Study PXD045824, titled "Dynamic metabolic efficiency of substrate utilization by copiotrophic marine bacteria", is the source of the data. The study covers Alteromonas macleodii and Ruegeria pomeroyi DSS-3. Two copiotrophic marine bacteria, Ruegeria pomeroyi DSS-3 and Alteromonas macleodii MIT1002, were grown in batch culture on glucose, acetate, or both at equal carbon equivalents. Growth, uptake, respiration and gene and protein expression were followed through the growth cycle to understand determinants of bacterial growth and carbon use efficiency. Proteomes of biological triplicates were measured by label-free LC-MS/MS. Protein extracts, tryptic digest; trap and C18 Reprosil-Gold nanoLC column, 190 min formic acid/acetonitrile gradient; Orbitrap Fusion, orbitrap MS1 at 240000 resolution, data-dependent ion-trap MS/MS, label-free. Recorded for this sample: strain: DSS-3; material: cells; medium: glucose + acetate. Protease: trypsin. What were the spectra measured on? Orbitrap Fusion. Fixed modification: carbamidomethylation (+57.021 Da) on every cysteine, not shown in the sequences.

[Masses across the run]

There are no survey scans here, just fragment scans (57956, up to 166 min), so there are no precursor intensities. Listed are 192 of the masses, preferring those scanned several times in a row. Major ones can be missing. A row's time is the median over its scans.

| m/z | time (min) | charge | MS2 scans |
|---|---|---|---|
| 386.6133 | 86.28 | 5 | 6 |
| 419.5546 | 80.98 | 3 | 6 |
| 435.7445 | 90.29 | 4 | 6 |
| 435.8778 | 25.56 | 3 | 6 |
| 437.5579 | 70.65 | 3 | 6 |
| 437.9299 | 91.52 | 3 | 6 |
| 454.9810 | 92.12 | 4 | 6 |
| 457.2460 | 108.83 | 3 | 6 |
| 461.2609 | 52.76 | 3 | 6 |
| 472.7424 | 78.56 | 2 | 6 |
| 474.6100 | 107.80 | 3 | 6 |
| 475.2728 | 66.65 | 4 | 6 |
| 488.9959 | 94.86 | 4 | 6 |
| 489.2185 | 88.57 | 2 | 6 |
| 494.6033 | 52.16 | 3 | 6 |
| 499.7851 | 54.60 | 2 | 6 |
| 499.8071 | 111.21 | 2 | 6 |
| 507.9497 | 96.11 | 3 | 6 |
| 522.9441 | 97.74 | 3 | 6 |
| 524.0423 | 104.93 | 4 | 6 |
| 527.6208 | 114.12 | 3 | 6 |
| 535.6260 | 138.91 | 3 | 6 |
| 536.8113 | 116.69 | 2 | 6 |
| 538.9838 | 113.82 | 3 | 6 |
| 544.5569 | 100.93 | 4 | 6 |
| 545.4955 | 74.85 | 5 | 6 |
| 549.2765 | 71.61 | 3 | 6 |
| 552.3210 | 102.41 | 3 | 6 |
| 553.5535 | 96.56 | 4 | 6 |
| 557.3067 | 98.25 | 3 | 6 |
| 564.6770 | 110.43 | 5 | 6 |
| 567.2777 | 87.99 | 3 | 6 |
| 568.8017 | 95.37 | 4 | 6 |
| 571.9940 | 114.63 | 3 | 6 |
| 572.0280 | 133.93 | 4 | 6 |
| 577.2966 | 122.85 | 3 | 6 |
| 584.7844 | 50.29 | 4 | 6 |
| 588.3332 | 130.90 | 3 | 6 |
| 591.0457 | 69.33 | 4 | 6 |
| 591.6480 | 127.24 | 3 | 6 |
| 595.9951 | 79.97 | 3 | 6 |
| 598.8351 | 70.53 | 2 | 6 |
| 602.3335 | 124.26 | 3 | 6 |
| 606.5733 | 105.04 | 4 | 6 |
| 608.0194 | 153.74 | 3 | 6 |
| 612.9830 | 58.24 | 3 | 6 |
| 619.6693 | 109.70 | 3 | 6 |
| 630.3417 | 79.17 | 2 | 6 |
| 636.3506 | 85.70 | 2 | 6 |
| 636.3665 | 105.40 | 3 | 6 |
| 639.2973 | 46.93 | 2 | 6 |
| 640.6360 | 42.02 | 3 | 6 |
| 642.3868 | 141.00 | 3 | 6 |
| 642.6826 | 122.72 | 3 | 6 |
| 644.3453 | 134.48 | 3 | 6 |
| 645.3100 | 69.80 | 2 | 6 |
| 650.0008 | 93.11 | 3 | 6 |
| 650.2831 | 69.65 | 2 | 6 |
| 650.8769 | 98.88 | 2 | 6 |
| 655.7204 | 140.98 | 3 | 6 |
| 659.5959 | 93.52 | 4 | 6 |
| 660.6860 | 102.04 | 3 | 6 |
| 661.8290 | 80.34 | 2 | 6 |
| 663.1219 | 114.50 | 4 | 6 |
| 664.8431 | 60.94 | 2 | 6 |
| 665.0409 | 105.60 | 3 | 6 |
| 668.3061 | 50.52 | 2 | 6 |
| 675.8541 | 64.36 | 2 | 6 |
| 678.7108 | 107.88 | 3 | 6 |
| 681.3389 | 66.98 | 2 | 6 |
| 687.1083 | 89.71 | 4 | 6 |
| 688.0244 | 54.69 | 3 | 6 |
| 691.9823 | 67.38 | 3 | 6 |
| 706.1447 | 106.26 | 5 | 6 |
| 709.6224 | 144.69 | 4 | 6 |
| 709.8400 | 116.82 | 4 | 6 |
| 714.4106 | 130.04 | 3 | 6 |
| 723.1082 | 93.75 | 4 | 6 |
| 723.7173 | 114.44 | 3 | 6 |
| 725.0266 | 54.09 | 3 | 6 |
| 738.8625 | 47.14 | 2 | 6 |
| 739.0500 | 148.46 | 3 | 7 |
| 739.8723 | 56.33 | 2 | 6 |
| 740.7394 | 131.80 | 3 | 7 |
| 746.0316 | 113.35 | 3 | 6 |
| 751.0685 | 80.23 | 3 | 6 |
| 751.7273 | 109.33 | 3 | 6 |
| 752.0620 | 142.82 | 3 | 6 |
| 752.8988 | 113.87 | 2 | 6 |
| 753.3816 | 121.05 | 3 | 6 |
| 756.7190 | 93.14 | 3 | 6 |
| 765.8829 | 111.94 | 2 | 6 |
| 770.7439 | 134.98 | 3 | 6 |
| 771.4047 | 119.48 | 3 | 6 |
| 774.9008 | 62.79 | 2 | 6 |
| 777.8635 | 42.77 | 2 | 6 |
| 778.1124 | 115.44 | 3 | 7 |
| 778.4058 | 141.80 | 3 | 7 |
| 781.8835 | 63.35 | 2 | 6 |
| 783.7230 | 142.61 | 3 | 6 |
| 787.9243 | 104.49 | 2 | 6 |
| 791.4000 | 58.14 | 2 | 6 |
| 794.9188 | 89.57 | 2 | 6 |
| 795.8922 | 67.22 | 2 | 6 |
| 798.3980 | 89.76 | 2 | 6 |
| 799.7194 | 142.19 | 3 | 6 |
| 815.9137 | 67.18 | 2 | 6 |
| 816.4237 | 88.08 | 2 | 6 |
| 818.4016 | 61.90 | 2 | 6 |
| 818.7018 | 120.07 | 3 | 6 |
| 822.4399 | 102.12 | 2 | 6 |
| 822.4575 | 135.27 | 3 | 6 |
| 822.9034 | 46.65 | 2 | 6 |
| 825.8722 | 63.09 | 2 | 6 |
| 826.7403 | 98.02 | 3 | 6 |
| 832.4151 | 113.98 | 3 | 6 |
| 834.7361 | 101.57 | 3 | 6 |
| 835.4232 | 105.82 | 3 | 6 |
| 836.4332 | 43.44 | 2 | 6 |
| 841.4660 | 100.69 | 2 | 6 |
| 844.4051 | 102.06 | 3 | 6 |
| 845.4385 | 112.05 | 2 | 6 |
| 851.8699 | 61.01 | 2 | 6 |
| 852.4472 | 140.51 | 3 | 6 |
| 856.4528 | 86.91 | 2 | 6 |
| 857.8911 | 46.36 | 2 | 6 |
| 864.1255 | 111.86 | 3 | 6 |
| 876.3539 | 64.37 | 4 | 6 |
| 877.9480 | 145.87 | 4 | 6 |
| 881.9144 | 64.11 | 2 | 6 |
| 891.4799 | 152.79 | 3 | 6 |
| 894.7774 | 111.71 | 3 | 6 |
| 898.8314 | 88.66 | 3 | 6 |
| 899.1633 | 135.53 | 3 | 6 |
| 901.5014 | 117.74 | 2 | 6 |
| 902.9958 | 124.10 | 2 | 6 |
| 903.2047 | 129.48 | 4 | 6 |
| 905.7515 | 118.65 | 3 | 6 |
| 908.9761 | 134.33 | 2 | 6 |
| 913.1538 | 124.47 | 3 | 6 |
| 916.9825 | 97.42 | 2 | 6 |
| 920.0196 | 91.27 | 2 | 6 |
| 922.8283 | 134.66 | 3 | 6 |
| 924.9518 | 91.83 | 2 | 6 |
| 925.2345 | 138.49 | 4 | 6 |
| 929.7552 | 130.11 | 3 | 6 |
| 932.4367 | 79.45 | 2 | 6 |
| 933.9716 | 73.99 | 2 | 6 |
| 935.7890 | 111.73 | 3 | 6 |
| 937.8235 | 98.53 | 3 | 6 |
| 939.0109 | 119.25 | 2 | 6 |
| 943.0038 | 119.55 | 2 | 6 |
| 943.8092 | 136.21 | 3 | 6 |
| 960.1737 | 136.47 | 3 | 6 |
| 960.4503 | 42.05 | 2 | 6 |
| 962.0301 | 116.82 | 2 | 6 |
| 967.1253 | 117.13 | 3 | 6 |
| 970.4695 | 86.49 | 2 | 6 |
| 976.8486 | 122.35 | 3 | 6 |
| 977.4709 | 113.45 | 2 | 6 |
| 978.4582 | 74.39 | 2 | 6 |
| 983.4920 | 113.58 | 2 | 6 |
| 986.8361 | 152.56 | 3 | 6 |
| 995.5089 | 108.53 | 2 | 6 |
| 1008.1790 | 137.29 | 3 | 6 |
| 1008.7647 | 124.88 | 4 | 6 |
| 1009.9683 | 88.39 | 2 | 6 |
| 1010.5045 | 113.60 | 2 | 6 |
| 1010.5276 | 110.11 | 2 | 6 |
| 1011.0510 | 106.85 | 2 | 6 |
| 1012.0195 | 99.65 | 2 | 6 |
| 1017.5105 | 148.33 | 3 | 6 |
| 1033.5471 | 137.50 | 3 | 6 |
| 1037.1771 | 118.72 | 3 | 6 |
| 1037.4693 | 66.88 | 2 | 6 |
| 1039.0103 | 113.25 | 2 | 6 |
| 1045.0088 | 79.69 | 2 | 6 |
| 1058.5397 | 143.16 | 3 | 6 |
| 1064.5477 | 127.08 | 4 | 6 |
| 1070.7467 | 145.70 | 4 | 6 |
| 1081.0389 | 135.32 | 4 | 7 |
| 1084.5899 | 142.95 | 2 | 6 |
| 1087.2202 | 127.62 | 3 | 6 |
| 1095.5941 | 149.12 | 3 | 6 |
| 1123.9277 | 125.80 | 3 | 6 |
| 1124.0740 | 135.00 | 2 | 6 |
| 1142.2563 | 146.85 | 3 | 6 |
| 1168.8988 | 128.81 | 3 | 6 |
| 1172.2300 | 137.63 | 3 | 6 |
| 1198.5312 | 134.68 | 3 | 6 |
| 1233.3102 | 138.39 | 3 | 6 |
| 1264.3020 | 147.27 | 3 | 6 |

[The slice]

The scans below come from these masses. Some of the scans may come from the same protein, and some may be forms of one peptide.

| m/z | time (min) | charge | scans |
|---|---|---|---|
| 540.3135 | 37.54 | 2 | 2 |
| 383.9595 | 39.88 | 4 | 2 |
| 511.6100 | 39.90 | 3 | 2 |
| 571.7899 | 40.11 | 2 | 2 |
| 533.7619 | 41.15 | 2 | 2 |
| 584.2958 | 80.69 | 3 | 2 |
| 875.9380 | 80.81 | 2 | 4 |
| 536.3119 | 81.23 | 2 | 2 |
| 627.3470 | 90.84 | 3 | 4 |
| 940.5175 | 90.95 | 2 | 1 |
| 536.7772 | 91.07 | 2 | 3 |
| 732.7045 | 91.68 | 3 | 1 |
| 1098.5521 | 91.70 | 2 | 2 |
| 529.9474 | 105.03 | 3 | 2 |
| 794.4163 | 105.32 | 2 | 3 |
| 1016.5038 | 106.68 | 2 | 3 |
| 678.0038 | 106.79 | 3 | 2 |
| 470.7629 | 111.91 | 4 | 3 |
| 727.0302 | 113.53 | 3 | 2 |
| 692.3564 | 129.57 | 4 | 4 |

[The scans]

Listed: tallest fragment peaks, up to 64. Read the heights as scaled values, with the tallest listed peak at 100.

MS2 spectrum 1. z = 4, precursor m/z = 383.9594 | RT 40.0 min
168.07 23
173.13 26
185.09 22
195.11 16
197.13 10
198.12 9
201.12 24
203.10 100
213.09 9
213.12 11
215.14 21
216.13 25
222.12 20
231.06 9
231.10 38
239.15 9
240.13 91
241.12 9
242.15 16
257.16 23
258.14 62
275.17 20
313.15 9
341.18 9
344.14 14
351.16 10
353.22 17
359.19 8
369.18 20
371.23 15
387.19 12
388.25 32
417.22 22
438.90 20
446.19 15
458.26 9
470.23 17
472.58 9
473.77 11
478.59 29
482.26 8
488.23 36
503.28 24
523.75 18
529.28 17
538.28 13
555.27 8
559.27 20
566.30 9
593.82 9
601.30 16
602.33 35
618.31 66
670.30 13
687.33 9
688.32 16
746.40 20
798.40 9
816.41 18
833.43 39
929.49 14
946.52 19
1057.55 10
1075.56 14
Assignments:
- a2, 173.13
- internal-SK-H2O, 198.12
- b2, 201.12
- internal-TE-CO, 203.10
- internal-TE-H2O, 213.09
- internal-SK, 216.13
- internal-DD, 231.06
- internal-TE, 231.10
- internal-LQ, 242.15
- y2-H2O, 257.16
- y2-NH3, 258.14
- y2, 275.17
- internal-DDL, 344.14
- y9+++, 359.19
- internal-EKE-H2O, 369.18
- y3-NH3, 371.23
- internal-EKE, 387.19
- y3, 388.25
- y7++, 417.22
- internal-SKDD, 446.19
- b4, 458.26
- y8++, 473.77
- y12+++, 478.59
- internal-TEKE, 488.23
- y4, 503.28
- y9-H2O++, 529.28
- y9++, 538.28
- y10-NH3++, 593.82
- y10++, 602.33
- y5, 618.31
- y6, 746.40
- y7-NH3, 816.41
- y7, 833.43
- y8-NH3, 929.49
- y8, 946.52
- y9-H2O, 1057.55
- y9, 1075.56
Rank 1: VTEKEISKDDLQK - 99%
Protein: Trigger factor (tig, Q5LR43)

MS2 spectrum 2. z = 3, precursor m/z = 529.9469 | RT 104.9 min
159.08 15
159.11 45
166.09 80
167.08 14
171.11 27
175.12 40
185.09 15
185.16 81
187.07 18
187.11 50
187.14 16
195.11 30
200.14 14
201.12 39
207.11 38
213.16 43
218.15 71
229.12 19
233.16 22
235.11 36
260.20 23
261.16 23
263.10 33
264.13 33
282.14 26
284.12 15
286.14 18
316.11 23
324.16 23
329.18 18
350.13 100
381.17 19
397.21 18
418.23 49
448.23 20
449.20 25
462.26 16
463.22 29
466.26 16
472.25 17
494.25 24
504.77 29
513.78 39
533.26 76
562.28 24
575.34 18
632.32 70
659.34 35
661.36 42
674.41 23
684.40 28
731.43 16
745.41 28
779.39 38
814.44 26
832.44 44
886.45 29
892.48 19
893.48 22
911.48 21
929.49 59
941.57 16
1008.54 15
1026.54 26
Assignments:
- a2, 159.11
- b2, 187.11
- y2-H2O, 200.14
- y2-NH3, 201.12
- y2, 218.15
- internal-PPS-H2O, 264.13
- internal-PPS, 282.14
- internal-VDA, 286.14
- internal-DAE, 316.11
- y3-H2O, 329.18
- internal-SFD, 350.13
- y4, 418.23
- b4, 449.20
- internal-SFDL, 463.22
- y10-H2O++, 504.77
- y10++, 513.78
- y5, 533.26
- b5, 562.28
- y6, 632.32
- b6, 659.34
- y7, 745.41
- y8, 832.44
- y9-H2O, 911.48
- y9, 929.49
- y10-H2O, 1008.54
- y10, 1026.54
Rank 1: VSFDLPPSLVDAEAK - 99%
Protein: Trigger factor (tig, Q5LR43)
Further peaks fit a co-eluting peptide: VLGSEYPGIVISDIK (3+), giving b2 213.16, y2 260.20, y4 462.26, y5 575.34, y6 674.41, y9 941.57

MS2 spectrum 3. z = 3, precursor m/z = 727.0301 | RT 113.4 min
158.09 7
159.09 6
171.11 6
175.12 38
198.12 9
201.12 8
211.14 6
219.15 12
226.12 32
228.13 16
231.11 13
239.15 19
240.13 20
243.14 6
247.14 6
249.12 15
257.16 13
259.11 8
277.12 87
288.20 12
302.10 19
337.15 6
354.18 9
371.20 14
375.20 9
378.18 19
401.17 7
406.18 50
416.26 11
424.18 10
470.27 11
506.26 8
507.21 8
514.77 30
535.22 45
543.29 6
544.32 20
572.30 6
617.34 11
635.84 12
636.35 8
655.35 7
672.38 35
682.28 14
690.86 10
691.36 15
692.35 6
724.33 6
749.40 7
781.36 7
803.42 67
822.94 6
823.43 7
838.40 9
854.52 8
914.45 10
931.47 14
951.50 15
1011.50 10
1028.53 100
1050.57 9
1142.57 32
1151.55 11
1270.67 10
Assignments:
- y1-NH3, 158.09
- y1, 175.12
- internal-PQ-CO, 198.12
- internal-FV-CO, 219.15
- internal-PQ, 226.12
- internal-VQ, 228.13
- a2, 231.11
- internal-KN, 243.14
- internal-FV, 247.14
- internal-FE-CO, 249.12
- internal-QK, 257.16
- b2, 259.11
- internal-FE, 277.12
- y2, 288.20
- internal-QKN, 371.20
- internal-FVQ, 375.20
- a3, 378.18
- b3, 406.18
- y3, 416.26
- internal-FFE, 424.18
- internal-VQKN, 470.27
- y8-NH3++, 506.26
- y8++, 514.77
- b4, 535.22
- y4, 544.32
- y10++, 635.84
- y5-NH3, 655.35
- y5, 672.38
- b5, 682.28
- y11-NH3++, 691.36
- y12++, 749.40
- b6, 781.36
- y6, 803.42
- y13++, 822.94
- y7-NH3, 914.45
- y7, 931.47
- y8-NH3, 1011.50
- y8, 1028.53
- y9, 1142.57
- b9, 1151.55
- y10, 1270.67
Rank 1: [-17.0265]-QFFEFVQKNPQMQQQLR - 99%
Protein: Trigger factor (tig, Q5LR43)

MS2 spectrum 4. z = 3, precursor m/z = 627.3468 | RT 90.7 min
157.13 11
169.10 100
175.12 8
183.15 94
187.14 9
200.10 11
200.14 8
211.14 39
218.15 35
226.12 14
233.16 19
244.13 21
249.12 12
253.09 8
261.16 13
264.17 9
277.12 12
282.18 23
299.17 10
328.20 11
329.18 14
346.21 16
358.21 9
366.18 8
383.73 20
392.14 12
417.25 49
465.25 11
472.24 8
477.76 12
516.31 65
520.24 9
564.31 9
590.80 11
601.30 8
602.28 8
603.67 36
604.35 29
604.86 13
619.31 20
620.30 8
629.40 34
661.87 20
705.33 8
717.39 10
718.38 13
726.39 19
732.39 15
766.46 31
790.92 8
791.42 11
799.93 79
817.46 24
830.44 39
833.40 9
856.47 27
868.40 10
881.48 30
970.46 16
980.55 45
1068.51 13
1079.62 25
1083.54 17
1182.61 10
Assignments:
- b2, 169.10
- internal-PI-CO, 183.15
- internal-AQ, 200.10
- y2-H2O, 200.14
- internal-PI, 211.14
- y2, 218.15
- internal-IF-CO, 233.16
- internal-DK, 244.13
- internal-FE-CO, 249.12
- internal-DH, 253.09
- internal-IF, 261.16
- b3-H2O, 264.17
- internal-FE, 277.12
- b3, 282.18
- internal-VAQ, 299.17
- y3-H2O, 328.20
- y3-NH3, 329.18
- y3, 346.21
- internal-PIF, 358.21
- internal-DHI, 366.18
- y7++, 383.73
- internal-FED, 392.14
- y4, 417.25
- internal-VDHI, 465.25
- internal-EDKV, 472.24
- y5, 516.31
- internal-FEDK, 520.24
- internal-PIFED, 602.28
- y16+++, 603.67
- y6, 629.40
- y12++, 661.87
- y13-H2O++, 717.39
- y13++, 726.39
- b13++, 732.39
- y7, 766.46
- y14-H2O++, 790.92
- y14-NH3++, 791.42
- y14++, 799.93
- y15++, 856.47
- y8, 881.48
- y9, 980.55
- y10, 1079.62
Rank 1: APIFEDKVVDHIVAQAK - 99%
Protein: Trigger factor (tig, Q5LR43)

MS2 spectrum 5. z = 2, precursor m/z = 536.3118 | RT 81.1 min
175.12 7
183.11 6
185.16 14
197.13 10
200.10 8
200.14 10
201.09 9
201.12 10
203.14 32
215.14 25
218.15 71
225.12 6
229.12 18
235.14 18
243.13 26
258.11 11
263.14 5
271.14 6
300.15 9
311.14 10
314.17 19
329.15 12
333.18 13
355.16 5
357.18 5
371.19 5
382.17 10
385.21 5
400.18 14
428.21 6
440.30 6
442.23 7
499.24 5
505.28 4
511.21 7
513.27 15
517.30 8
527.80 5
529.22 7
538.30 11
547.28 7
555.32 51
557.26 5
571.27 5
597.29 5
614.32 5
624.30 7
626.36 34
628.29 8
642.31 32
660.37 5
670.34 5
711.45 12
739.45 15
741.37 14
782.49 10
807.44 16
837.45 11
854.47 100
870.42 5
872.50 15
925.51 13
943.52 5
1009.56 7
Assignments:
- y2-H2O, 200.14
- y2-NH3, 201.12
- y2, 218.15
- internal-LD, 229.12
- internal-LDA, 300.15
- y3, 333.18
- internal-ALDA, 371.19
- b4, 440.30
- y5, 517.30
- precursor-NH3++, 527.80
- b5-NH3, 538.30
- b5, 555.32
- y6-H2O, 614.32
- b6, 626.36
- a7, 711.45
- b7, 739.45
- b8-NH3, 837.45
- b8, 854.47
- b9, 925.51
Rank 1: RGLLDALDAK - 99%
Protein: Trigger factor (tig, Q5LR43)
Further peaks fit a co-eluting peptide: LEAAGAEVELA (2+), giving y2 203.14, b2 243.13, b3 314.17, b4 385.21, b5 442.23, b6 513.27, b7 642.31, b8 741.37, b9 870.42

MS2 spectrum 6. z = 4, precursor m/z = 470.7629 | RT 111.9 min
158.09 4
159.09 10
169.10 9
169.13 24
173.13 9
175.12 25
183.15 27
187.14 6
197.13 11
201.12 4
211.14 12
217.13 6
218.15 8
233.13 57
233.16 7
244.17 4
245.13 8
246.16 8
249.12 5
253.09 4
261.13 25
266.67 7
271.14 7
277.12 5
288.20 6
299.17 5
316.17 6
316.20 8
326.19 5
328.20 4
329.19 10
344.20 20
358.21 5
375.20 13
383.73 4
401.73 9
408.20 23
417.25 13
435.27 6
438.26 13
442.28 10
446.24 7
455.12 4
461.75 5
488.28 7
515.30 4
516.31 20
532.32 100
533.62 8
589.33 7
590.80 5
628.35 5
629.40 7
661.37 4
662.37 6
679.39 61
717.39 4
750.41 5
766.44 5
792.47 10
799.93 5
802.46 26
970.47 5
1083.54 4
The same neutral mass as scan 4, in a different charge state, but 21 min later. Shared peaks include that scan's b2, y2, y4, y5, y6, y7++ and y14++.
Assignments:
- b2, 169.10
- y2-NH3, 201.12
- y2, 218.15
- y3-H2O, 328.20
- y7++, 383.73
- y4, 417.25
- y5, 516.31
- y14+++, 533.62
- y6, 629.40
- y13-H2O++, 717.39
- y14++, 799.93
Rank 1: APIFEDKVVDHIVAQAK - 90%
Protein: Trigger factor (tig, Q5LR43)

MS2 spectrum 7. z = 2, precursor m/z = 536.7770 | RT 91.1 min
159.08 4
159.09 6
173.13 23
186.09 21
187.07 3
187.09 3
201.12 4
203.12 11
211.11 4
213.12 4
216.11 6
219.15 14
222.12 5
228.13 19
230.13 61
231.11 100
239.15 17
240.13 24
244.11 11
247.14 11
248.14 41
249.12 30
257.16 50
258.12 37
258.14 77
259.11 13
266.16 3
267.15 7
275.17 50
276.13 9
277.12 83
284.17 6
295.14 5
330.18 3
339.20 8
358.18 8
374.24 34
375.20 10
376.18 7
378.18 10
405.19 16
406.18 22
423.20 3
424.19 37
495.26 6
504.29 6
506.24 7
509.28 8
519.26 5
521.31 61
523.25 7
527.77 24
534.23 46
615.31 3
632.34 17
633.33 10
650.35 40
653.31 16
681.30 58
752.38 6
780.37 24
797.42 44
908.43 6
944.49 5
Assignments:
- internal-FV-CO, 219.15
- internal-VQ, 228.13
- internal-FV, 247.14
- a2, 248.14
- internal-FE-CO, 249.12
- y2-H2O, 257.16
- b2-H2O, 258.12
- y2-NH3, 258.14
- b2-NH3, 259.11
- internal-FF-CO, 267.15
- y2, 275.17
- b2, 276.13
- internal-FE, 277.12
- internal-FF, 295.14
- internal-EFV-H2O, 358.18
- y3, 374.24
- internal-FVQ, 375.20
- internal-EFV, 376.18
- b3-H2O, 405.19
- b3-NH3, 406.18
- b3, 423.20
- internal-FFE, 424.19
- y4, 521.31
- internal-FEFV, 523.25
- precursor-H2O++, 527.77
- b4-H2O, 534.23
- y5-H2O, 632.34
- y5, 650.35
- b5-H2O, 681.30
- b6-H2O, 780.37
- y6, 797.42
- b7-H2O, 908.43
- y7, 944.49
Rank 1: QFFEFVQK - 99%
Protein: Trigger factor (tig, Q5LR43)

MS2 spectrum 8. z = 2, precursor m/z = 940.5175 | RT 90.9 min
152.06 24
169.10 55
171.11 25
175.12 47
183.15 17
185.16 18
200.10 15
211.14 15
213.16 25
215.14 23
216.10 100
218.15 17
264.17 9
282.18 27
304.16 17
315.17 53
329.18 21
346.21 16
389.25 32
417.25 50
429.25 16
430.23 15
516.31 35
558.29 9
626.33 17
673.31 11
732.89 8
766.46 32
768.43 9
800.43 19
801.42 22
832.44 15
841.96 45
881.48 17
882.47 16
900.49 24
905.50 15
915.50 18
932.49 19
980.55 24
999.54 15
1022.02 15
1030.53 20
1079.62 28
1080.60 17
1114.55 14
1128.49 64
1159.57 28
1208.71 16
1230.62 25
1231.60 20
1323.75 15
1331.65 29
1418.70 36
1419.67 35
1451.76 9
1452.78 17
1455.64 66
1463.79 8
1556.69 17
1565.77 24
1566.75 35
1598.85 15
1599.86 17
Same neutral mass as scan 4, at another charge and at about the same time. Recurring here: scan 4's y2, y3, y4, y5, y7, y8, y9 and y10.
Assignments:
- b2, 169.10
- y2, 218.15
- b3-H2O, 264.17
- b3, 282.18
- y3-NH3, 329.18
- y3, 346.21
- y4, 417.25
- b4, 429.25
- y5, 516.31
- b5, 558.29
- b11++, 626.33
- b6, 673.31
- y7, 766.46
- b7, 801.42
- y8, 881.48
- b8-H2O, 882.47
- b8, 900.49
- y9, 980.55
- b9, 999.54
- y10, 1079.62
- y13, 1451.76
- b13, 1463.79
- y14, 1598.85
- y14 13C, 1599.86
Rank 1: APIFEDKVVDHIVAQAK - 99%
Protein: Trigger factor (tig, Q5LR43)

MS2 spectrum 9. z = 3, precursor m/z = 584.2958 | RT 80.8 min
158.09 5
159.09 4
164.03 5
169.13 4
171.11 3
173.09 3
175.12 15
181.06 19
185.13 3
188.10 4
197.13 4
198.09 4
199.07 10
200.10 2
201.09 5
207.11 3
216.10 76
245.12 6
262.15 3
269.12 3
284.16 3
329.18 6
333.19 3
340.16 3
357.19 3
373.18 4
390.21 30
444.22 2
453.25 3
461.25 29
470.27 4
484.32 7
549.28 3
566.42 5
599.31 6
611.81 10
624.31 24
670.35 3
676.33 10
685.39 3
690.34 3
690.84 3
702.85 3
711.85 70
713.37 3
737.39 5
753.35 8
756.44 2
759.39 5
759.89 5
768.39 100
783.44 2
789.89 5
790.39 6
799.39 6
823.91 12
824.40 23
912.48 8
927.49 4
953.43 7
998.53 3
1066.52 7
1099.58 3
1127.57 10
Assignments:
- y1-NH3, 158.09
- internal-AE-CO, 173.09
- y1, 175.12
- internal-IA, 185.13
- a2, 188.10
- b2-H2O, 198.09
- b2-NH3, 199.07
- internal-AGA, 200.10
- internal-AE, 201.09
- b2, 216.10
- y2-NH3, 245.12
- y2, 262.15
- b3, 329.18
- y3, 333.19
- internal-AER, 357.19
- y4-NH3, 373.18
- y4, 390.21
- y5-NH3, 444.22
- y5, 461.25
- internal-IAER, 470.27
- y11++, 611.81
- y6, 624.31
- y12++, 676.33
- y13-H2O++, 702.85
- y13++, 711.85
- y7, 753.35
- y14-H2O++, 759.39
- y14-H2O++ 13C, 759.89
- y14++, 768.39
- y15-NH3++, 823.91
- b8, 927.49
- y9, 953.43
- b9, 998.53
- y10, 1066.52
- a10, 1099.58
- b10, 1127.57
Rank 1: SQIAERLEAEYAGASR - 99%
Protein: Trigger factor (tig, Q5LR43)

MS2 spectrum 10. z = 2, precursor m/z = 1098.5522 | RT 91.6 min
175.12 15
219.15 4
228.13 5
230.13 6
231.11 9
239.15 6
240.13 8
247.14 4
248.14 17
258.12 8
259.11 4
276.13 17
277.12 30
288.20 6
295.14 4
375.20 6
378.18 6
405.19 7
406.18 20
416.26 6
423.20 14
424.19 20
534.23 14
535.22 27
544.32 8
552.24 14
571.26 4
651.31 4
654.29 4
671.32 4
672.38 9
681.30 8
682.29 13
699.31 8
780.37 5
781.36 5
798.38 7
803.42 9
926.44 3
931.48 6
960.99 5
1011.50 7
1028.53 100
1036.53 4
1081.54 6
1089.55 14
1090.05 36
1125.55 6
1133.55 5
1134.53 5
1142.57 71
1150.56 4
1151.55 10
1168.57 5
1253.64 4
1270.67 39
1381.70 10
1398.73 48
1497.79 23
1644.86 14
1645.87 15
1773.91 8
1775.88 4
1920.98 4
Relative to scan 3, the neutral mass is about 17.02 Da heavier. The peaks in common include scan 3's y3, y4, y5, y6, y7, y8, y9 and y10. Shifted by that mass: that scan's b2 to 276.13, b3 to 423.20, b4 to 552.24, b5 to 699.31, b6 to 798.38.
Assignments:
- y1, 175.12
- internal-FV-CO, 219.15
- internal-VQ, 228.13
- internal-FV, 247.14
- a2, 248.14
- b2-H2O, 258.12
- b2-NH3, 259.11
- b2, 276.13
- internal-FE, 277.12
- y2, 288.20
- internal-FF, 295.14
- internal-FVQ, 375.20
- b3-H2O, 405.19
- b3-NH3, 406.18
- y3, 416.26
- b3, 423.20
- internal-FFE, 424.19
- b4-H2O, 534.23
- b4-NH3, 535.22
- y4, 544.32
- b4, 552.24
- internal-FFEF, 571.26
- a5, 671.32
- y5, 672.38
- b5-H2O, 681.30
- b5-NH3, 682.29
- b5, 699.31
- b6-H2O, 780.37
- b6-H2O 13C, 781.36
- b6, 798.38
- y6, 803.42
- b7, 926.44
- y7, 931.48
- y15++, 960.99
- b16++, 1011.50
- y8, 1028.53
- b8-H2O, 1036.53
- precursor-H2O++, 1089.55
- precursor-NH3++, 1090.05
- y9-NH3, 1125.55
- y9, 1142.57
- b9-H2O, 1150.56
- b9-NH3, 1151.55
- b9, 1168.57
- y10-NH3, 1253.64
- y10, 1270.67
- y11-NH3, 1381.70
- y11, 1398.73
- y12, 1497.79
- y13, 1644.86
- y13 13C, 1645.87
- y14, 1773.91
- y15, 1920.98
Rank 1: QFFEFVQKNPQMQQQLR - 99%
Protein: Trigger factor (tig, Q5LR43)

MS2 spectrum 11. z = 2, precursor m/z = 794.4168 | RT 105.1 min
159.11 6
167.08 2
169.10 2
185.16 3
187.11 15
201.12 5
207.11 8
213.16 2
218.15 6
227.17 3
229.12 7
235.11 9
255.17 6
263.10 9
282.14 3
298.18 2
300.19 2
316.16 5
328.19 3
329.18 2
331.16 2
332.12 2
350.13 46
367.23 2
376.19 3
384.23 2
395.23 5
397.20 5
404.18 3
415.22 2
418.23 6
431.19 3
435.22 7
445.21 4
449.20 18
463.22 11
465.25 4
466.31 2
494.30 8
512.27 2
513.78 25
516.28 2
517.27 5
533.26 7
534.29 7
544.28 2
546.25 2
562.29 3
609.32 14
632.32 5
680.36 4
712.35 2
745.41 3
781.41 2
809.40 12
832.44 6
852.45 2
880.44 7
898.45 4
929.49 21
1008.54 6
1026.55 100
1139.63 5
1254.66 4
Same neutral mass as scan 2, at another charge and at about the same time. The peaks in common include that scan's y4, y5, y6, y7, y8, y9, y10 and y10++.
Assignments:
- a2, 159.11
- b2-H2O, 169.10
- internal-LV-CO, 185.16
- b2, 187.11
- y2-NH3, 201.12
- internal-SF-CO, 207.11
- internal-LV, 213.16
- y2, 218.15
- internal-DL, 229.12
- internal-SF, 235.11
- internal-FD, 263.10
- internal-PPS, 282.14
- internal-PSL, 298.18
- internal-SLV, 300.19
- b3-H2O, 316.16
- internal-LVD, 328.19
- y3-H2O, 329.18
- internal-SFD-H2O, 332.12
- internal-SFD, 350.13
- internal-FDL, 376.19
- internal-LPPS, 395.23
- internal-SLVD, 415.22
- y4, 418.23
- b4-H2O, 431.19
- b4, 449.20
- internal-SFDL, 463.22
- y9++, 465.25
- internal-PPSLV, 494.30
- internal-PSLVD, 512.27
- y10++, 513.78
- y5, 533.26
- a5, 534.29
- b5-H2O, 544.28
- b5, 562.29
- internal-PPSLVD, 609.32
- y6, 632.32
- y7, 745.41
- y8, 832.44
- y9, 929.49
- y10-H2O, 1008.54
- y10, 1026.55
- y11, 1139.63
- y12, 1254.66
Rank 1: VSFDLPPSLVDAEAK - 99%
Protein: Trigger factor (tig, Q5LR43)

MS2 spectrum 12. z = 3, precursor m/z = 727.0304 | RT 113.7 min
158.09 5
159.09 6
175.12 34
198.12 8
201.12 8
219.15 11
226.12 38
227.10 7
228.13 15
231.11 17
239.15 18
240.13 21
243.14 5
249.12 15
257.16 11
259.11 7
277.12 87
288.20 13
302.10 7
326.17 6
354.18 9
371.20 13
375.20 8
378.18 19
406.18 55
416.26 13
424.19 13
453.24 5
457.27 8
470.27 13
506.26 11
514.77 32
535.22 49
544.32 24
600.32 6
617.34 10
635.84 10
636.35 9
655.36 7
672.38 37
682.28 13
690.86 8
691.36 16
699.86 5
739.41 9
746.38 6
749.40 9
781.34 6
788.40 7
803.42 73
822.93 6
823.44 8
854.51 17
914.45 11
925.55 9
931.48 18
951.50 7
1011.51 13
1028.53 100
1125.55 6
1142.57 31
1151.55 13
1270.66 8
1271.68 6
The same precursor as scan 3 and at about the same time. The peaks in common include scan 3's y7, y8, y8++, y9, y10, y10++, y12++ and y13++.
Assignments:
- y1-NH3, 158.09
- y1, 175.12
- internal-PQ-CO, 198.12
- internal-PQ, 226.12
- internal-VQ, 228.13
- a2, 231.11
- internal-KN, 243.14
- internal-FE-CO, 249.12
- internal-QK, 257.16
- b2, 259.11
- internal-FE, 277.12
- y2, 288.20
- internal-QKN, 371.20
- internal-FVQ, 375.20
- a3, 378.18
- b3, 406.18
- y3, 416.26
- internal-FFE, 424.19
- internal-VQKN, 470.27
- y8-NH3++, 506.26
- y8++, 514.77
- b4, 535.22
- y4, 544.32
- y10++, 635.84
- y5, 672.38
- y11-NH3++, 691.36
- y11++, 699.86
- y12++, 749.40
- y6, 803.42
- y13++, 822.93
- y13++ 13C, 823.44
- y7-NH3, 914.45
- y7, 931.48
- y8-NH3, 1011.51
- y8, 1028.53
- y9-NH3, 1125.55
- y9, 1142.57
- b9, 1151.55
- y10, 1270.66
Rank 1: [-17.0265]-QFFEFVQKNPQMQQQLR - 99%
Protein: Trigger factor (tig, Q5LR43)

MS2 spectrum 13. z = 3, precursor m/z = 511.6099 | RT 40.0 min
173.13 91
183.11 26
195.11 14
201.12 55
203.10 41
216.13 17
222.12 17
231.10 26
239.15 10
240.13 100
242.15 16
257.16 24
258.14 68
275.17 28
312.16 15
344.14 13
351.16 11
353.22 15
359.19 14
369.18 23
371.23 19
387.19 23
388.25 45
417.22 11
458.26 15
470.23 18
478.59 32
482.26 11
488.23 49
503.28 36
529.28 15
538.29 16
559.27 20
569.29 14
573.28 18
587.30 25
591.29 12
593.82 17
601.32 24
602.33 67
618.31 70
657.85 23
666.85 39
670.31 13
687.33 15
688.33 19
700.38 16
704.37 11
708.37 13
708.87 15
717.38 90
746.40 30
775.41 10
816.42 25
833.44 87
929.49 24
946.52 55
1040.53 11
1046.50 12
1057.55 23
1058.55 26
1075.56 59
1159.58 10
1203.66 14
The same neutral mass as scan 1, at another charge and at about the same time. Recurring here: that scan's y6, y7, y7++, y8, y9, y9++, y10++ and y12+++.
Assignments:
- a2, 173.13
- b2-H2O, 183.11
- b2, 201.12
- internal-TE-CO, 203.10
- internal-SK, 216.13
- internal-TE, 231.10
- internal-LQ, 242.15
- y2-H2O, 257.16
- y2-NH3, 258.14
- y2, 275.17
- b3-H2O, 312.16
- internal-DDL, 344.14
- internal-TEK, 359.19
- internal-EKE-H2O, 369.18
- y3-NH3, 371.23
- internal-EKE, 387.19
- y3, 388.25
- y7++, 417.22
- b4, 458.26
- y12+++, 478.59
- internal-TEKE, 488.23
- y4, 503.28
- y9-H2O++, 529.28
- y9++, 538.29
- b5-H2O, 569.29
- b10++, 573.28
- b5, 587.30
- y10-NH3++, 593.82
- y10++, 602.33
- y5, 618.31
- y11-H2O++, 657.85
- y11++, 666.85
- b6, 700.38
- y12-H2O++, 708.37
- y12-NH3++, 708.87
- y12++, 717.38
- y6, 746.40
- y7-NH3, 816.42
- y7, 833.44
- y8-NH3, 929.49
- y8, 946.52
- y9-H2O, 1057.55
- y9, 1075.56
- y10, 1203.66
Rank 1: VTEKEISKDDLQK - 99%
Protein: Trigger factor (tig, Q5LR43)

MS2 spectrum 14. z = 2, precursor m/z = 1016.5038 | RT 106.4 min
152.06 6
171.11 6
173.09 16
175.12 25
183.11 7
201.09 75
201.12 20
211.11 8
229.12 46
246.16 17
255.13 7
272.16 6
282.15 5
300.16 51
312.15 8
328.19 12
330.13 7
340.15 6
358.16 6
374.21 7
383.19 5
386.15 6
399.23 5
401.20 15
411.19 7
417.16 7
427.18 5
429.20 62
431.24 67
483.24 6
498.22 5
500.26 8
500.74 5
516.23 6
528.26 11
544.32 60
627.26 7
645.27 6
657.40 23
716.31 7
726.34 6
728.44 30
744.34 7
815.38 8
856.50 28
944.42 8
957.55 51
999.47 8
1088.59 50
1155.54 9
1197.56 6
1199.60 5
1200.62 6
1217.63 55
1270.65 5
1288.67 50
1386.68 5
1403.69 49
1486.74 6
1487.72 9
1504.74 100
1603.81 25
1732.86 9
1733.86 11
Assignments:
- internal-LG, 171.11
- a2, 173.09
- y1, 175.12
- internal-VT-H2O, 183.11
- b2, 201.09
- internal-VT, 201.12
- internal-EV-H2O, 211.11
- internal-EV, 229.12
- y2, 246.16
- a3, 272.16
- b3-H2O, 282.15
- b3, 300.16
- internal-VEV, 328.19
- internal-EVE-H2O, 340.15
- internal-EVE, 358.16
- y3, 374.21
- a4, 401.20
- b4-H2O, 411.19
- internal-TDAE, 417.16
- b4, 429.20
- y4, 431.24
- b5, 528.26
- y5, 544.32
- y6, 657.40
- b7-H2O, 726.34
- y7, 728.44
- b7, 744.34
- b8, 815.38
- y8, 856.50
- b9, 944.42
- y9, 957.55
- y10, 1088.59
- y11, 1217.63
- y12-H2O, 1270.65
- y12, 1288.67
- y13, 1403.69
- y14-H2O, 1486.74
- y14-NH3, 1487.72
- y14, 1504.74
- y15, 1603.81
- y16, 1732.86
- y16 13C, 1733.86
Rank 1: AEVEVTDAEMTQAILGQAR - 99%
Protein: Trigger factor (tig, Q5LR43)

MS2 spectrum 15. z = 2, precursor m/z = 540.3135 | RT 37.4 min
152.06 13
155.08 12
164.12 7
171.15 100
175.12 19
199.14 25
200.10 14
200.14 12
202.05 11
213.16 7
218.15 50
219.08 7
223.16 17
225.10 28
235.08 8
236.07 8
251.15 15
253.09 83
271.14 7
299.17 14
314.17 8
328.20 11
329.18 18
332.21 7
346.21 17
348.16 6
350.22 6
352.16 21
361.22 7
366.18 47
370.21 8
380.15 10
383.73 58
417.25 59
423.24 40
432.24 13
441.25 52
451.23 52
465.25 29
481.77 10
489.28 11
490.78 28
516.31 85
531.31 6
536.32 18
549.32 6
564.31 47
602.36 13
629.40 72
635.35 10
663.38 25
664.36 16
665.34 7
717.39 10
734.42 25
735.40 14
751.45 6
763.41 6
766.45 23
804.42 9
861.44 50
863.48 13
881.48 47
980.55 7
Relative to scan 4, the neutral mass is about 800.41 Da lighter. The peaks in common include that scan's y3, y4, y5, y6, y7, y7++, y8 and y9.
Assignments:
- a2, 171.15
- b2, 199.14
- internal-AQ, 200.10
- y2-H2O, 200.14
- internal-IV, 213.16
- y2, 218.15
- internal-HI-CO, 223.16
- internal-DH-CO, 225.10
- internal-HI, 251.15
- internal-DH, 253.09
- internal-AQA, 271.14
- internal-VAQ, 299.17
- b3, 314.17
- y3-H2O, 328.20
- y3-NH3, 329.18
- y3, 346.21
- internal-HIV, 350.22
- internal-VDH, 352.16
- internal-DHI, 366.18
- internal-VAQA, 370.21
- y7++, 383.73
- y4, 417.25
- a4, 423.24
- y8-H2O++, 432.24
- y8++, 441.25
- b4, 451.23
- internal-VDHI, 465.25
- y9-H2O++, 481.77
- y9++, 490.78
- y5, 516.31
- precursor-H2O++, 531.31
- a5, 536.32
- b5, 564.31
- y6, 629.40
- b6, 663.38
- b7, 734.42
- y7, 766.45
- y8-H2O, 863.48
- y8, 881.48
- y9, 980.55
Rank 1: VVDHIVAQAK - 99%
Protein: Trigger factor (tig, Q5LR43)

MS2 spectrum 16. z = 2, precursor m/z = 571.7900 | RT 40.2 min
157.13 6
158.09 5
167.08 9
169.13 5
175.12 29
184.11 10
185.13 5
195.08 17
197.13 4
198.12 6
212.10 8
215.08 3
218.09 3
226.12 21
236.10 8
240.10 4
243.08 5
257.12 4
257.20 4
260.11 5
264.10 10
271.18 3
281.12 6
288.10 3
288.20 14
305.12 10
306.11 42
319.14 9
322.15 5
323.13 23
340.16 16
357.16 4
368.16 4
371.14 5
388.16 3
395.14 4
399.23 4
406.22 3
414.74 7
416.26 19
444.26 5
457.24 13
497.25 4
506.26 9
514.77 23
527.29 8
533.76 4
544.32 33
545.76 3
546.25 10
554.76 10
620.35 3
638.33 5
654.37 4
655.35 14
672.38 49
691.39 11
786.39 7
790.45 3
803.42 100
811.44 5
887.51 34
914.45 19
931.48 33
Against scan 10, this peptide measures about 1053.52 Da lighter. The peaks in common include scan 10's y1, y2, y3, y4, y5, y6 and y7.
Assignments:
- y1-NH3, 158.09
- y1, 175.12
- a2, 184.11
- b2-NH3, 195.08
- internal-PQ-CO, 198.12
- b2, 212.10
- internal-PQ, 226.12
- internal-QQ, 257.12
- internal-QM, 260.11
- y2-NH3, 271.18
- y2, 288.20
- b3-H2O, 322.15
- b3-NH3, 323.13
- b3, 340.16
- internal-PQM, 357.16
- internal-QMQ, 388.16
- y3-NH3, 399.23
- y3, 416.26
- y8-NH3++, 506.26
- y8++, 514.77
- y4-NH3, 527.29
- y4, 544.32
- y5-NH3, 655.35
- y5, 672.38
- y6-NH3, 786.39
- y6, 803.42
- y7-NH3, 914.45
- y7, 931.48
Rank 1: NPQMQQQLR - 99%
Protein: Trigger factor (tig, Q5LR43)
Further peaks fit a co-eluting peptide: KKPVAGFIAGR (2+), giving b2 257.20, y6 620.35, y7 691.39, y8 790.45, y9 887.51

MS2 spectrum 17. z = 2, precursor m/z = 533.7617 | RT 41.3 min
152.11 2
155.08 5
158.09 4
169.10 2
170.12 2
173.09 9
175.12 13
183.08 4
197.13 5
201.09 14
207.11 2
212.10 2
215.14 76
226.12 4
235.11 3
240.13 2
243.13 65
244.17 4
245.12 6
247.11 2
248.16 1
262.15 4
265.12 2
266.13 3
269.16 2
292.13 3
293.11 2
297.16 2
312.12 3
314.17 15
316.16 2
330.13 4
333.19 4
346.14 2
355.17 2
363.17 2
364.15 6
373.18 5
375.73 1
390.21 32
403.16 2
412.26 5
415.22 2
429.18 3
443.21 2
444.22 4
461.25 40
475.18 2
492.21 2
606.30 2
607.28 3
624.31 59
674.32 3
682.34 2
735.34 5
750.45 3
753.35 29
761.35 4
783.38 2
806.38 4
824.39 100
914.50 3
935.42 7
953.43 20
Compared with scan 9, this peptide measures about 684.36 Da lighter. Recurring here: scan 9's y1, y2, y3, y4, y5, y6, y7 and y9. Shifted by that mass: scan 9's b8 to 243.13 (b2 here), b9 to 314.17 (b3 here), b10 to 443.21 (b4 here).
Assignments:
- y1-NH3, 158.09
- internal-EA-CO, 173.09
- y1, 175.12
- internal-EA-H2O, 183.08
- internal-EA, 201.09
- internal-YA-CO, 207.11
- a2, 215.14
- internal-YA, 235.11
- b2, 243.13
- y2-NH3, 245.12
- y2, 262.15
- internal-EY-CO, 265.12
- internal-YAG, 292.13
- internal-EY, 293.11
- internal-EAE-H2O, 312.12
- b3, 314.17
- y3-NH3, 316.16
- internal-EAE, 330.13
- y3, 333.19
- internal-AEY-H2O, 346.14
- internal-YAGA, 363.17
- internal-AEY, 364.15
- y4-NH3, 373.18
- y4, 390.21
- a4, 415.22
- b4, 443.21
- y5-NH3, 444.22
- y5, 461.25
- y6-H2O, 606.30
- y6-NH3, 607.28
- y6, 624.31
- y7-H2O, 735.34
- y7, 753.35
- y8-H2O, 806.38
- y8, 824.39
- y9-H2O, 935.42
- y9, 953.43
Rank 1: LEAEYAGASR - 99%
Protein: Trigger factor (tig, Q5LR43)

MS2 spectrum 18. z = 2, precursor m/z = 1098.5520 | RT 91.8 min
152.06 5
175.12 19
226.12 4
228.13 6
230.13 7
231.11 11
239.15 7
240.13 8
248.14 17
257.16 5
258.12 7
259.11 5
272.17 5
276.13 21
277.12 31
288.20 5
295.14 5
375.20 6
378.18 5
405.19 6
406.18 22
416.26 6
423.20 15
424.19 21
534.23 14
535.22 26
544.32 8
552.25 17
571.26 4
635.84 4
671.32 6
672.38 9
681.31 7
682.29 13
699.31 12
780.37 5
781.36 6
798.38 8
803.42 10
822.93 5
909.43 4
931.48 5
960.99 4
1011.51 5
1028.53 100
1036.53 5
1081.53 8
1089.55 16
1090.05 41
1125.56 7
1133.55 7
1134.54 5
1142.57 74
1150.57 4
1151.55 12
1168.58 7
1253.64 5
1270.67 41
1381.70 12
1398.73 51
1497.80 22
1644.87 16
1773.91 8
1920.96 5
The same precursor as scan 10 and at about the same time. Recurring here: that scan's y9, y10, y11, y12, y13, y14, y15 and y15++.
Assignments:
- y1, 175.12
- internal-PQ, 226.12
- internal-VQ, 228.13
- a2, 248.14
- internal-QK, 257.16
- b2-H2O, 258.12
- b2-NH3, 259.11
- b2, 276.13
- internal-FE, 277.12
- y2, 288.20
- internal-FF, 295.14
- internal-FVQ, 375.20
- b3-H2O, 405.19
- b3-NH3, 406.18
- y3, 416.26
- b3, 423.20
- internal-FFE, 424.19
- b4-H2O, 534.23
- b4-NH3, 535.22
- y4, 544.32
- b4, 552.25
- internal-FFEF, 571.26
- y10++, 635.84
- a5, 671.32
- y5, 672.38
- b5-H2O, 681.31
- b5-NH3, 682.29
- b5, 699.31
- b6-H2O, 780.37
- b6-NH3, 781.36
- b6, 798.38
- y6, 803.42
- y13++, 822.93
- b7-NH3, 909.43
- y7, 931.48
- y15++, 960.99
- b16++, 1011.51
- y8, 1028.53
- b8-H2O, 1036.53
- precursor-H2O++, 1089.55
- precursor-NH3++, 1090.05
- y9-NH3, 1125.56
- y9, 1142.57
- b9-H2O, 1150.57
- b9-NH3, 1151.55
- b9, 1168.58
- y10-NH3, 1253.64
- y10, 1270.67
- y11-NH3, 1381.70
- y11, 1398.73
- y12, 1497.80
- y13, 1644.87
- y14, 1773.91
- y15, 1920.96
Rank 1: QFFEFVQKNPQMQQQLR - 99%
Protein: Trigger factor (tig, Q5LR43)

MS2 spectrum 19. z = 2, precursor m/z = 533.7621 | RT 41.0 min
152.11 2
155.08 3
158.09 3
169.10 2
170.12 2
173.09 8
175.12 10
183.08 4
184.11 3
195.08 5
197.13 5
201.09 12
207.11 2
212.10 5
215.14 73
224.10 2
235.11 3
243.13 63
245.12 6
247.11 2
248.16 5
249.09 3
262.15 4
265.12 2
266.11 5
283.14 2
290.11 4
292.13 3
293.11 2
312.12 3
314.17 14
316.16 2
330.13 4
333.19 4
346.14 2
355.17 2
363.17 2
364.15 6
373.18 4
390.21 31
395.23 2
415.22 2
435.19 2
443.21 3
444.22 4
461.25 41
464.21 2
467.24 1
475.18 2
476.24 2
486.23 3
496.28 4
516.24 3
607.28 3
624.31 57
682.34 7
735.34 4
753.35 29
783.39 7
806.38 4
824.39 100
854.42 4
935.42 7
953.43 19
Same precursor as scan 17 and at about the same time. The peaks in common include that scan's y2, y3, y4, y5, y6, y7, y8 and y9.
Assignments:
- y1-NH3, 158.09
- internal-EA-CO, 173.09
- y1, 175.12
- internal-EA-H2O, 183.08
- internal-EA, 201.09
- internal-YA-CO, 207.11
- a2, 215.14
- internal-YA, 235.11
- b2, 243.13
- y2-NH3, 245.12
- y2, 262.15
- internal-YAG, 292.13
- internal-EY, 293.11
- internal-EAE-H2O, 312.12
- b3, 314.17
- y3-NH3, 316.16
- internal-EAE, 330.13
- y3, 333.19
- internal-AEY-H2O, 346.14
- internal-YAGA, 363.17
- internal-AEY, 364.15
- y4-NH3, 373.18
- y4, 390.21
- a4, 415.22
- internal-AEYA, 435.19
- b4, 443.21
- y5-NH3, 444.22
- y5, 461.25
- y6-NH3, 607.28
- y6, 624.31
- y7-H2O, 735.34
- y7, 753.35
- y8-H2O, 806.38
- y8, 824.39
- y9-H2O, 935.42
- y9, 953.43
Rank 1: LEAEYAGASR - 99%
Protein: Trigger factor (tig, Q5LR43)
Further peaks fit a co-eluting peptide: NPATGETFTK (2+), giving b2 212.10, y2 248.16, b3 283.14, y3 395.23, y4 496.28, y6 682.34, y7 783.39, y8 854.42

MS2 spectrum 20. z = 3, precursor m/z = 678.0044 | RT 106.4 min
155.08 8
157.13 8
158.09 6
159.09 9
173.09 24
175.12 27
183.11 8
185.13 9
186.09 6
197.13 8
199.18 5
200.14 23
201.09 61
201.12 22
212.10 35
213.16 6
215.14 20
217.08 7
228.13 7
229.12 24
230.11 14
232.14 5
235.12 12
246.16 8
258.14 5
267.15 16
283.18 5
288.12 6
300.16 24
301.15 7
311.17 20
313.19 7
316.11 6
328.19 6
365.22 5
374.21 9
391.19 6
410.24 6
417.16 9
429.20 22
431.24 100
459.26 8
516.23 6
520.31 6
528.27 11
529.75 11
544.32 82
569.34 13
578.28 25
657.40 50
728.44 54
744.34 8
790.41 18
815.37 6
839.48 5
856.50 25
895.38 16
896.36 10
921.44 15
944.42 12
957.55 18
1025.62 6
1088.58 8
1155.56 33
The same neutral mass as scan 14, at another charge and at about the same time. Shared peaks include scan 14's y3, y4, y5, y6, y7, y8, y9 and y10.
Assignments:
- internal-AI-CO, 157.13
- y1-NH3, 158.09
- a2, 173.09
- y1, 175.12
- internal-VT-H2O, 183.11
- internal-AI, 185.13
- internal-GQ, 186.09
- b2, 201.09
- internal-VT, 201.12
- internal-TQ-H2O, 212.10
- internal-TD, 217.08
- internal-EV, 229.12
- internal-TQ, 230.11
- y2, 246.16
- internal-TDA, 288.12
- b3, 300.16
- internal-QAI, 313.19
- internal-DAE, 316.11
- internal-VEV, 328.19
- y3, 374.21
- internal-TDAE, 417.16
- b4, 429.20
- y4, 431.24
- b5, 528.27
- y5, 544.32
- y6, 657.40
- y7, 728.44
- b7, 744.34
- b8, 815.37
- y8-NH3, 839.48
- y8, 856.50
- b9, 944.42
- y9, 957.55
- y10, 1088.58
Rank 1: AEVEVTDAEMTQAILGQAR - 99%
Protein: Trigger factor (tig, Q5LR43)

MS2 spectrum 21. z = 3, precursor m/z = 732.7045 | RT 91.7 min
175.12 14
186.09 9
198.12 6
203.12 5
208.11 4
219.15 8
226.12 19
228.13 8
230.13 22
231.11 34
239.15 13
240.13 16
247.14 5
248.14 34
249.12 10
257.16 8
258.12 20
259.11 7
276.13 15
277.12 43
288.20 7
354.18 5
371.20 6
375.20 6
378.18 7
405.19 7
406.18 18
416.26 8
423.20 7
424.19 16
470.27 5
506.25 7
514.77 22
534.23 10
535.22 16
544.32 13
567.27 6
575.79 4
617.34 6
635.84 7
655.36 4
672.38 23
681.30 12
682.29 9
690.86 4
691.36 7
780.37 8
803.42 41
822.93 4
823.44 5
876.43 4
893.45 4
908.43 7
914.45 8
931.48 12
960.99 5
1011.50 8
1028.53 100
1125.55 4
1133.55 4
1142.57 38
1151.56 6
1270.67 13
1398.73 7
The same neutral mass as scan 10, at another charge and at about the same time. Shared peaks include that scan's y5, y6, y7, y8, y9, y10, y11 and y15++.
Assignments:
- y1, 175.12
- internal-PQ-CO, 198.12
- internal-FV-CO, 219.15
- internal-PQ, 226.12
- internal-VQ, 228.13
- internal-FV, 247.14
- a2, 248.14
- internal-FE-CO, 249.12
- internal-QK, 257.16
- b2-H2O, 258.12
- b2-NH3, 259.11
- b2, 276.13
- internal-FE, 277.12
- y2, 288.20
- internal-QKN, 371.20
- internal-FVQ, 375.20
- b3-H2O, 405.19
- b3-NH3, 406.18
- y3, 416.26
- b3, 423.20
- internal-FFE, 424.19
- internal-VQKN, 470.27
- y8-NH3++, 506.25
- y8++, 514.77
- b4-H2O, 534.23
- b4-NH3, 535.22
- y4, 544.32
- b9-H2O++, 575.79
- y10++, 635.84
- y5-NH3, 655.36
- y5, 672.38
- b5-H2O, 681.30
- b5-NH3, 682.29
- y11-NH3++, 691.36
- b6-H2O, 780.37
- y6, 803.42
- y13++, 822.93
- y13++ 13C, 823.44
- b7-H2O, 908.43
- y7-NH3, 914.45
- y7, 931.48
- y15++, 960.99
- b16++, 1011.50
- y8, 1028.53
- y9-NH3, 1125.55
- y9, 1142.57
- b9-NH3, 1151.56
- y10, 1270.67
- y11, 1398.73
Rank 1: QFFEFVQKNPQMQQQLR - 99%
Protein: Trigger factor (tig, Q5LR43)

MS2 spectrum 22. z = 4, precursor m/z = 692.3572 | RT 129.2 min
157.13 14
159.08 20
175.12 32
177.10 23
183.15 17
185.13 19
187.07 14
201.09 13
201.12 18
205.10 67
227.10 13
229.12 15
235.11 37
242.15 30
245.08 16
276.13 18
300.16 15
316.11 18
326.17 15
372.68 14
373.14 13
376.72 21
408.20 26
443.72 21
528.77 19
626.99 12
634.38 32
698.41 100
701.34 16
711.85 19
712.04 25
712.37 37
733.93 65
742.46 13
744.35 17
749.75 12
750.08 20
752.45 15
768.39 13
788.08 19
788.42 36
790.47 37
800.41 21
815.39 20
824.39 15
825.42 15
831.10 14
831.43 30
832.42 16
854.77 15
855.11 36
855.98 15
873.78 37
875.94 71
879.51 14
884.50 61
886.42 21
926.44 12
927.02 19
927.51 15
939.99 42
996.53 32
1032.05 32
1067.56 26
Compared with scan 9, the neutral mass is about 1015.53 Da heavier. Shared peaks include that scan's y1, y13++ and y14++.
Assignments:
- y1, 175.12
- a2, 177.10
- b2, 205.10
- b3, 276.13
- internal-DLA, 300.16
- internal-AED, 316.11
- y17+++, 626.99
- y13++, 711.85
- y20+++, 712.04
- y21+++, 749.75
- y21+++ 13C, 750.08
- y14++, 768.39
- y22+++, 788.08
- y22+++ 13C, 788.42
- y8, 824.39
- y23+++, 831.10
- y23+++ 13C, 831.43
- y15++, 832.42
- y24+++, 854.77
- y24+++ 13C, 855.11
- y25+++, 873.78
- y16++, 875.94
- y17++, 939.99
- y18++, 996.53
- y19++, 1032.05
- y20++, 1067.56
Rank 1: FGAEDLAALKSQIAERLEAEYAGASR - 99%
Protein: Trigger factor (tig, Q5LR43)

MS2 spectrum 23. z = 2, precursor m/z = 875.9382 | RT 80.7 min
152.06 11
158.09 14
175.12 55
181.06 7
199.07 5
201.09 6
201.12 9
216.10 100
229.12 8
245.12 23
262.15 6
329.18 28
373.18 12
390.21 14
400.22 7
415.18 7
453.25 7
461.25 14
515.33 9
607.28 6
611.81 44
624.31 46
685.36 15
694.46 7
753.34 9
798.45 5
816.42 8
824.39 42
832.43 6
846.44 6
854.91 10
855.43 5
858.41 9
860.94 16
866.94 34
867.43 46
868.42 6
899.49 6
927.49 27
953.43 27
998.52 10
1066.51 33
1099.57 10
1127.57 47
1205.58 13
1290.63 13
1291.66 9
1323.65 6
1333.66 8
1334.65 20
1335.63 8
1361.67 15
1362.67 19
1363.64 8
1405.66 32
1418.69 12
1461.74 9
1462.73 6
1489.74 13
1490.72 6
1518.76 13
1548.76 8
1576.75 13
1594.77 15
Same neutral mass as scan 9, in a different charge state and at about the same time. Shared peaks include scan 9's y2, y4, y5, y6, y7, y9, y10 and y11++.
Assignments:
- y1-NH3, 158.09
- y1, 175.12
- b2-NH3, 199.07
- internal-AE, 201.09
- b2, 216.10
- y2-NH3, 245.12
- y2, 262.15
- b3, 329.18
- y4-NH3, 373.18
- y4, 390.21
- b4, 400.22
- y5, 461.25
- y6-NH3, 607.28
- y11++, 611.81
- y6, 624.31
- b6, 685.36
- y7, 753.34
- b7, 798.45
- y8, 824.39
- y15++, 832.43
- precursor-H2O++, 866.94
- precursor-NH3++, 867.43
- a8, 899.49
- b8, 927.49
- y9, 953.43
- b9, 998.52
- y10, 1066.51
- a10, 1099.57
- b10, 1127.57
- y11-NH3, 1205.58
- b11, 1290.63
- y12-H2O, 1333.66
- y12-NH3, 1334.65
- b12, 1361.67
- b12 13C, 1362.67
- y13-NH3, 1405.66
- b13, 1418.69
- a14, 1461.74
- b14, 1489.74
- y14-NH3, 1518.76
- a15, 1548.76
- b15, 1576.75
Rank 1: SQIAERLEAEYAGASR - 99%
Protein: Trigger factor (tig, Q5LR43)

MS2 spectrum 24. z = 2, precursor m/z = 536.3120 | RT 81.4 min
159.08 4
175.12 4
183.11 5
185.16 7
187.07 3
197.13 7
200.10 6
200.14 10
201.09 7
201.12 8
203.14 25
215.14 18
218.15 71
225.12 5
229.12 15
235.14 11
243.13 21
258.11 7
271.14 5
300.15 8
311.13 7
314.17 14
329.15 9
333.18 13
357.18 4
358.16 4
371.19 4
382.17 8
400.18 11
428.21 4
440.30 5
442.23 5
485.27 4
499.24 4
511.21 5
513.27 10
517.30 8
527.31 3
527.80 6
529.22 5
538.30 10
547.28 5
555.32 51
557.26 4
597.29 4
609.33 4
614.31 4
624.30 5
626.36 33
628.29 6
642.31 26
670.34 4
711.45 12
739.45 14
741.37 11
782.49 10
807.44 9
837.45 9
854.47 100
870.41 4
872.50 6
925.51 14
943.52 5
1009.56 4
Same precursor as scan 5 and at about the same time. Recurring here: scan 5's b5, b6, b7, b8, b9, y2, y3 and y5.
Assignments:
- internal-DA-CO, 159.08
- internal-DA, 187.07
- y2-H2O, 200.14
- y2-NH3, 201.12
- y2, 218.15
- internal-LD, 229.12
- internal-LDA, 300.15
- y3, 333.18
- internal-ALDA, 371.19
- b4, 440.30
- y5, 517.30
- precursor-H2O++, 527.31
- precursor-NH3++, 527.80
- b5-NH3, 538.30
- b5, 555.32
- b6-NH3, 609.33
- y6-H2O, 614.31
- b6, 626.36
- a7, 711.45
- b7, 739.45
- b8-NH3, 837.45
- b8, 854.47
- b9, 925.51
Rank 1: RGLLDALDAK - 99%
Protein: Trigger factor (tig, Q5LR43)
Further peaks fit a co-eluting peptide: LEAAGAEVELA (2+), giving y2 203.14, b2 243.13, b3 314.17, b5 442.23, b6 513.27, b7 642.31, b8 741.37

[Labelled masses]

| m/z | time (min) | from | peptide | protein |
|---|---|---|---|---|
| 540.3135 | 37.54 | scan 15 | VVDHIVAQAK | tig |
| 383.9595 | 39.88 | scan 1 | VTEKEISKDDLQK | tig |
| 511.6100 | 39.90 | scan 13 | VTEKEISKDDLQK | tig |
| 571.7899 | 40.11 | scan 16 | NPQMQQQLR | tig |
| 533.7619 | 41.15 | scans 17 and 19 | LEAEYAGASR | tig |
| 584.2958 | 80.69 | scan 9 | SQIAERLEAEYAGASR | tig |
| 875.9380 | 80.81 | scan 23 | SQIAERLEAEYAGASR | tig |
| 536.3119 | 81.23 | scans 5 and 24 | RGLLDALDAK | tig |
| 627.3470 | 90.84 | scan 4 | APIFEDKVVDHIVAQAK | tig |
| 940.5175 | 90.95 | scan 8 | APIFEDKVVDHIVAQAK | tig |
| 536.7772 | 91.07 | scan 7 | QFFEFVQK | tig |
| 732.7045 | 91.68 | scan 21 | QFFEFVQKNPQMQQQLR | tig |
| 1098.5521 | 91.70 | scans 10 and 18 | QFFEFVQKNPQMQQQLR | tig |
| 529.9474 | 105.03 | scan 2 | VSFDLPPSLVDAEAK | tig |
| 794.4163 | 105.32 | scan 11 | VSFDLPPSLVDAEAK | tig |
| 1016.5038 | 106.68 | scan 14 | AEVEVTDAEMTQAILGQAR | tig |
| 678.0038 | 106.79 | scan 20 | AEVEVTDAEMTQAILGQAR | tig |
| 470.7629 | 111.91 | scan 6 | APIFEDKVVDHIVAQAK | tig |
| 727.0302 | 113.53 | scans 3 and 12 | [-17.0265]-QFFEFVQKNPQMQQQLR | tig |
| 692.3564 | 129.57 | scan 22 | FGAEDLAALKSQIAERLEAEYAGASR | tig |

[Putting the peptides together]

- Scans 1, 2, 3, 4, 5, 6, 7, 8, 9, 10, 11, 12, 13, 14, 15, 16, 17, 18, 19, 20, 21, 22, 23 and 24: 12 peptides of Trigger factor (tig, Q5LR43). These scans cover residues 260-285, 290-314, 363-381 and 389-435 of its 443 residues.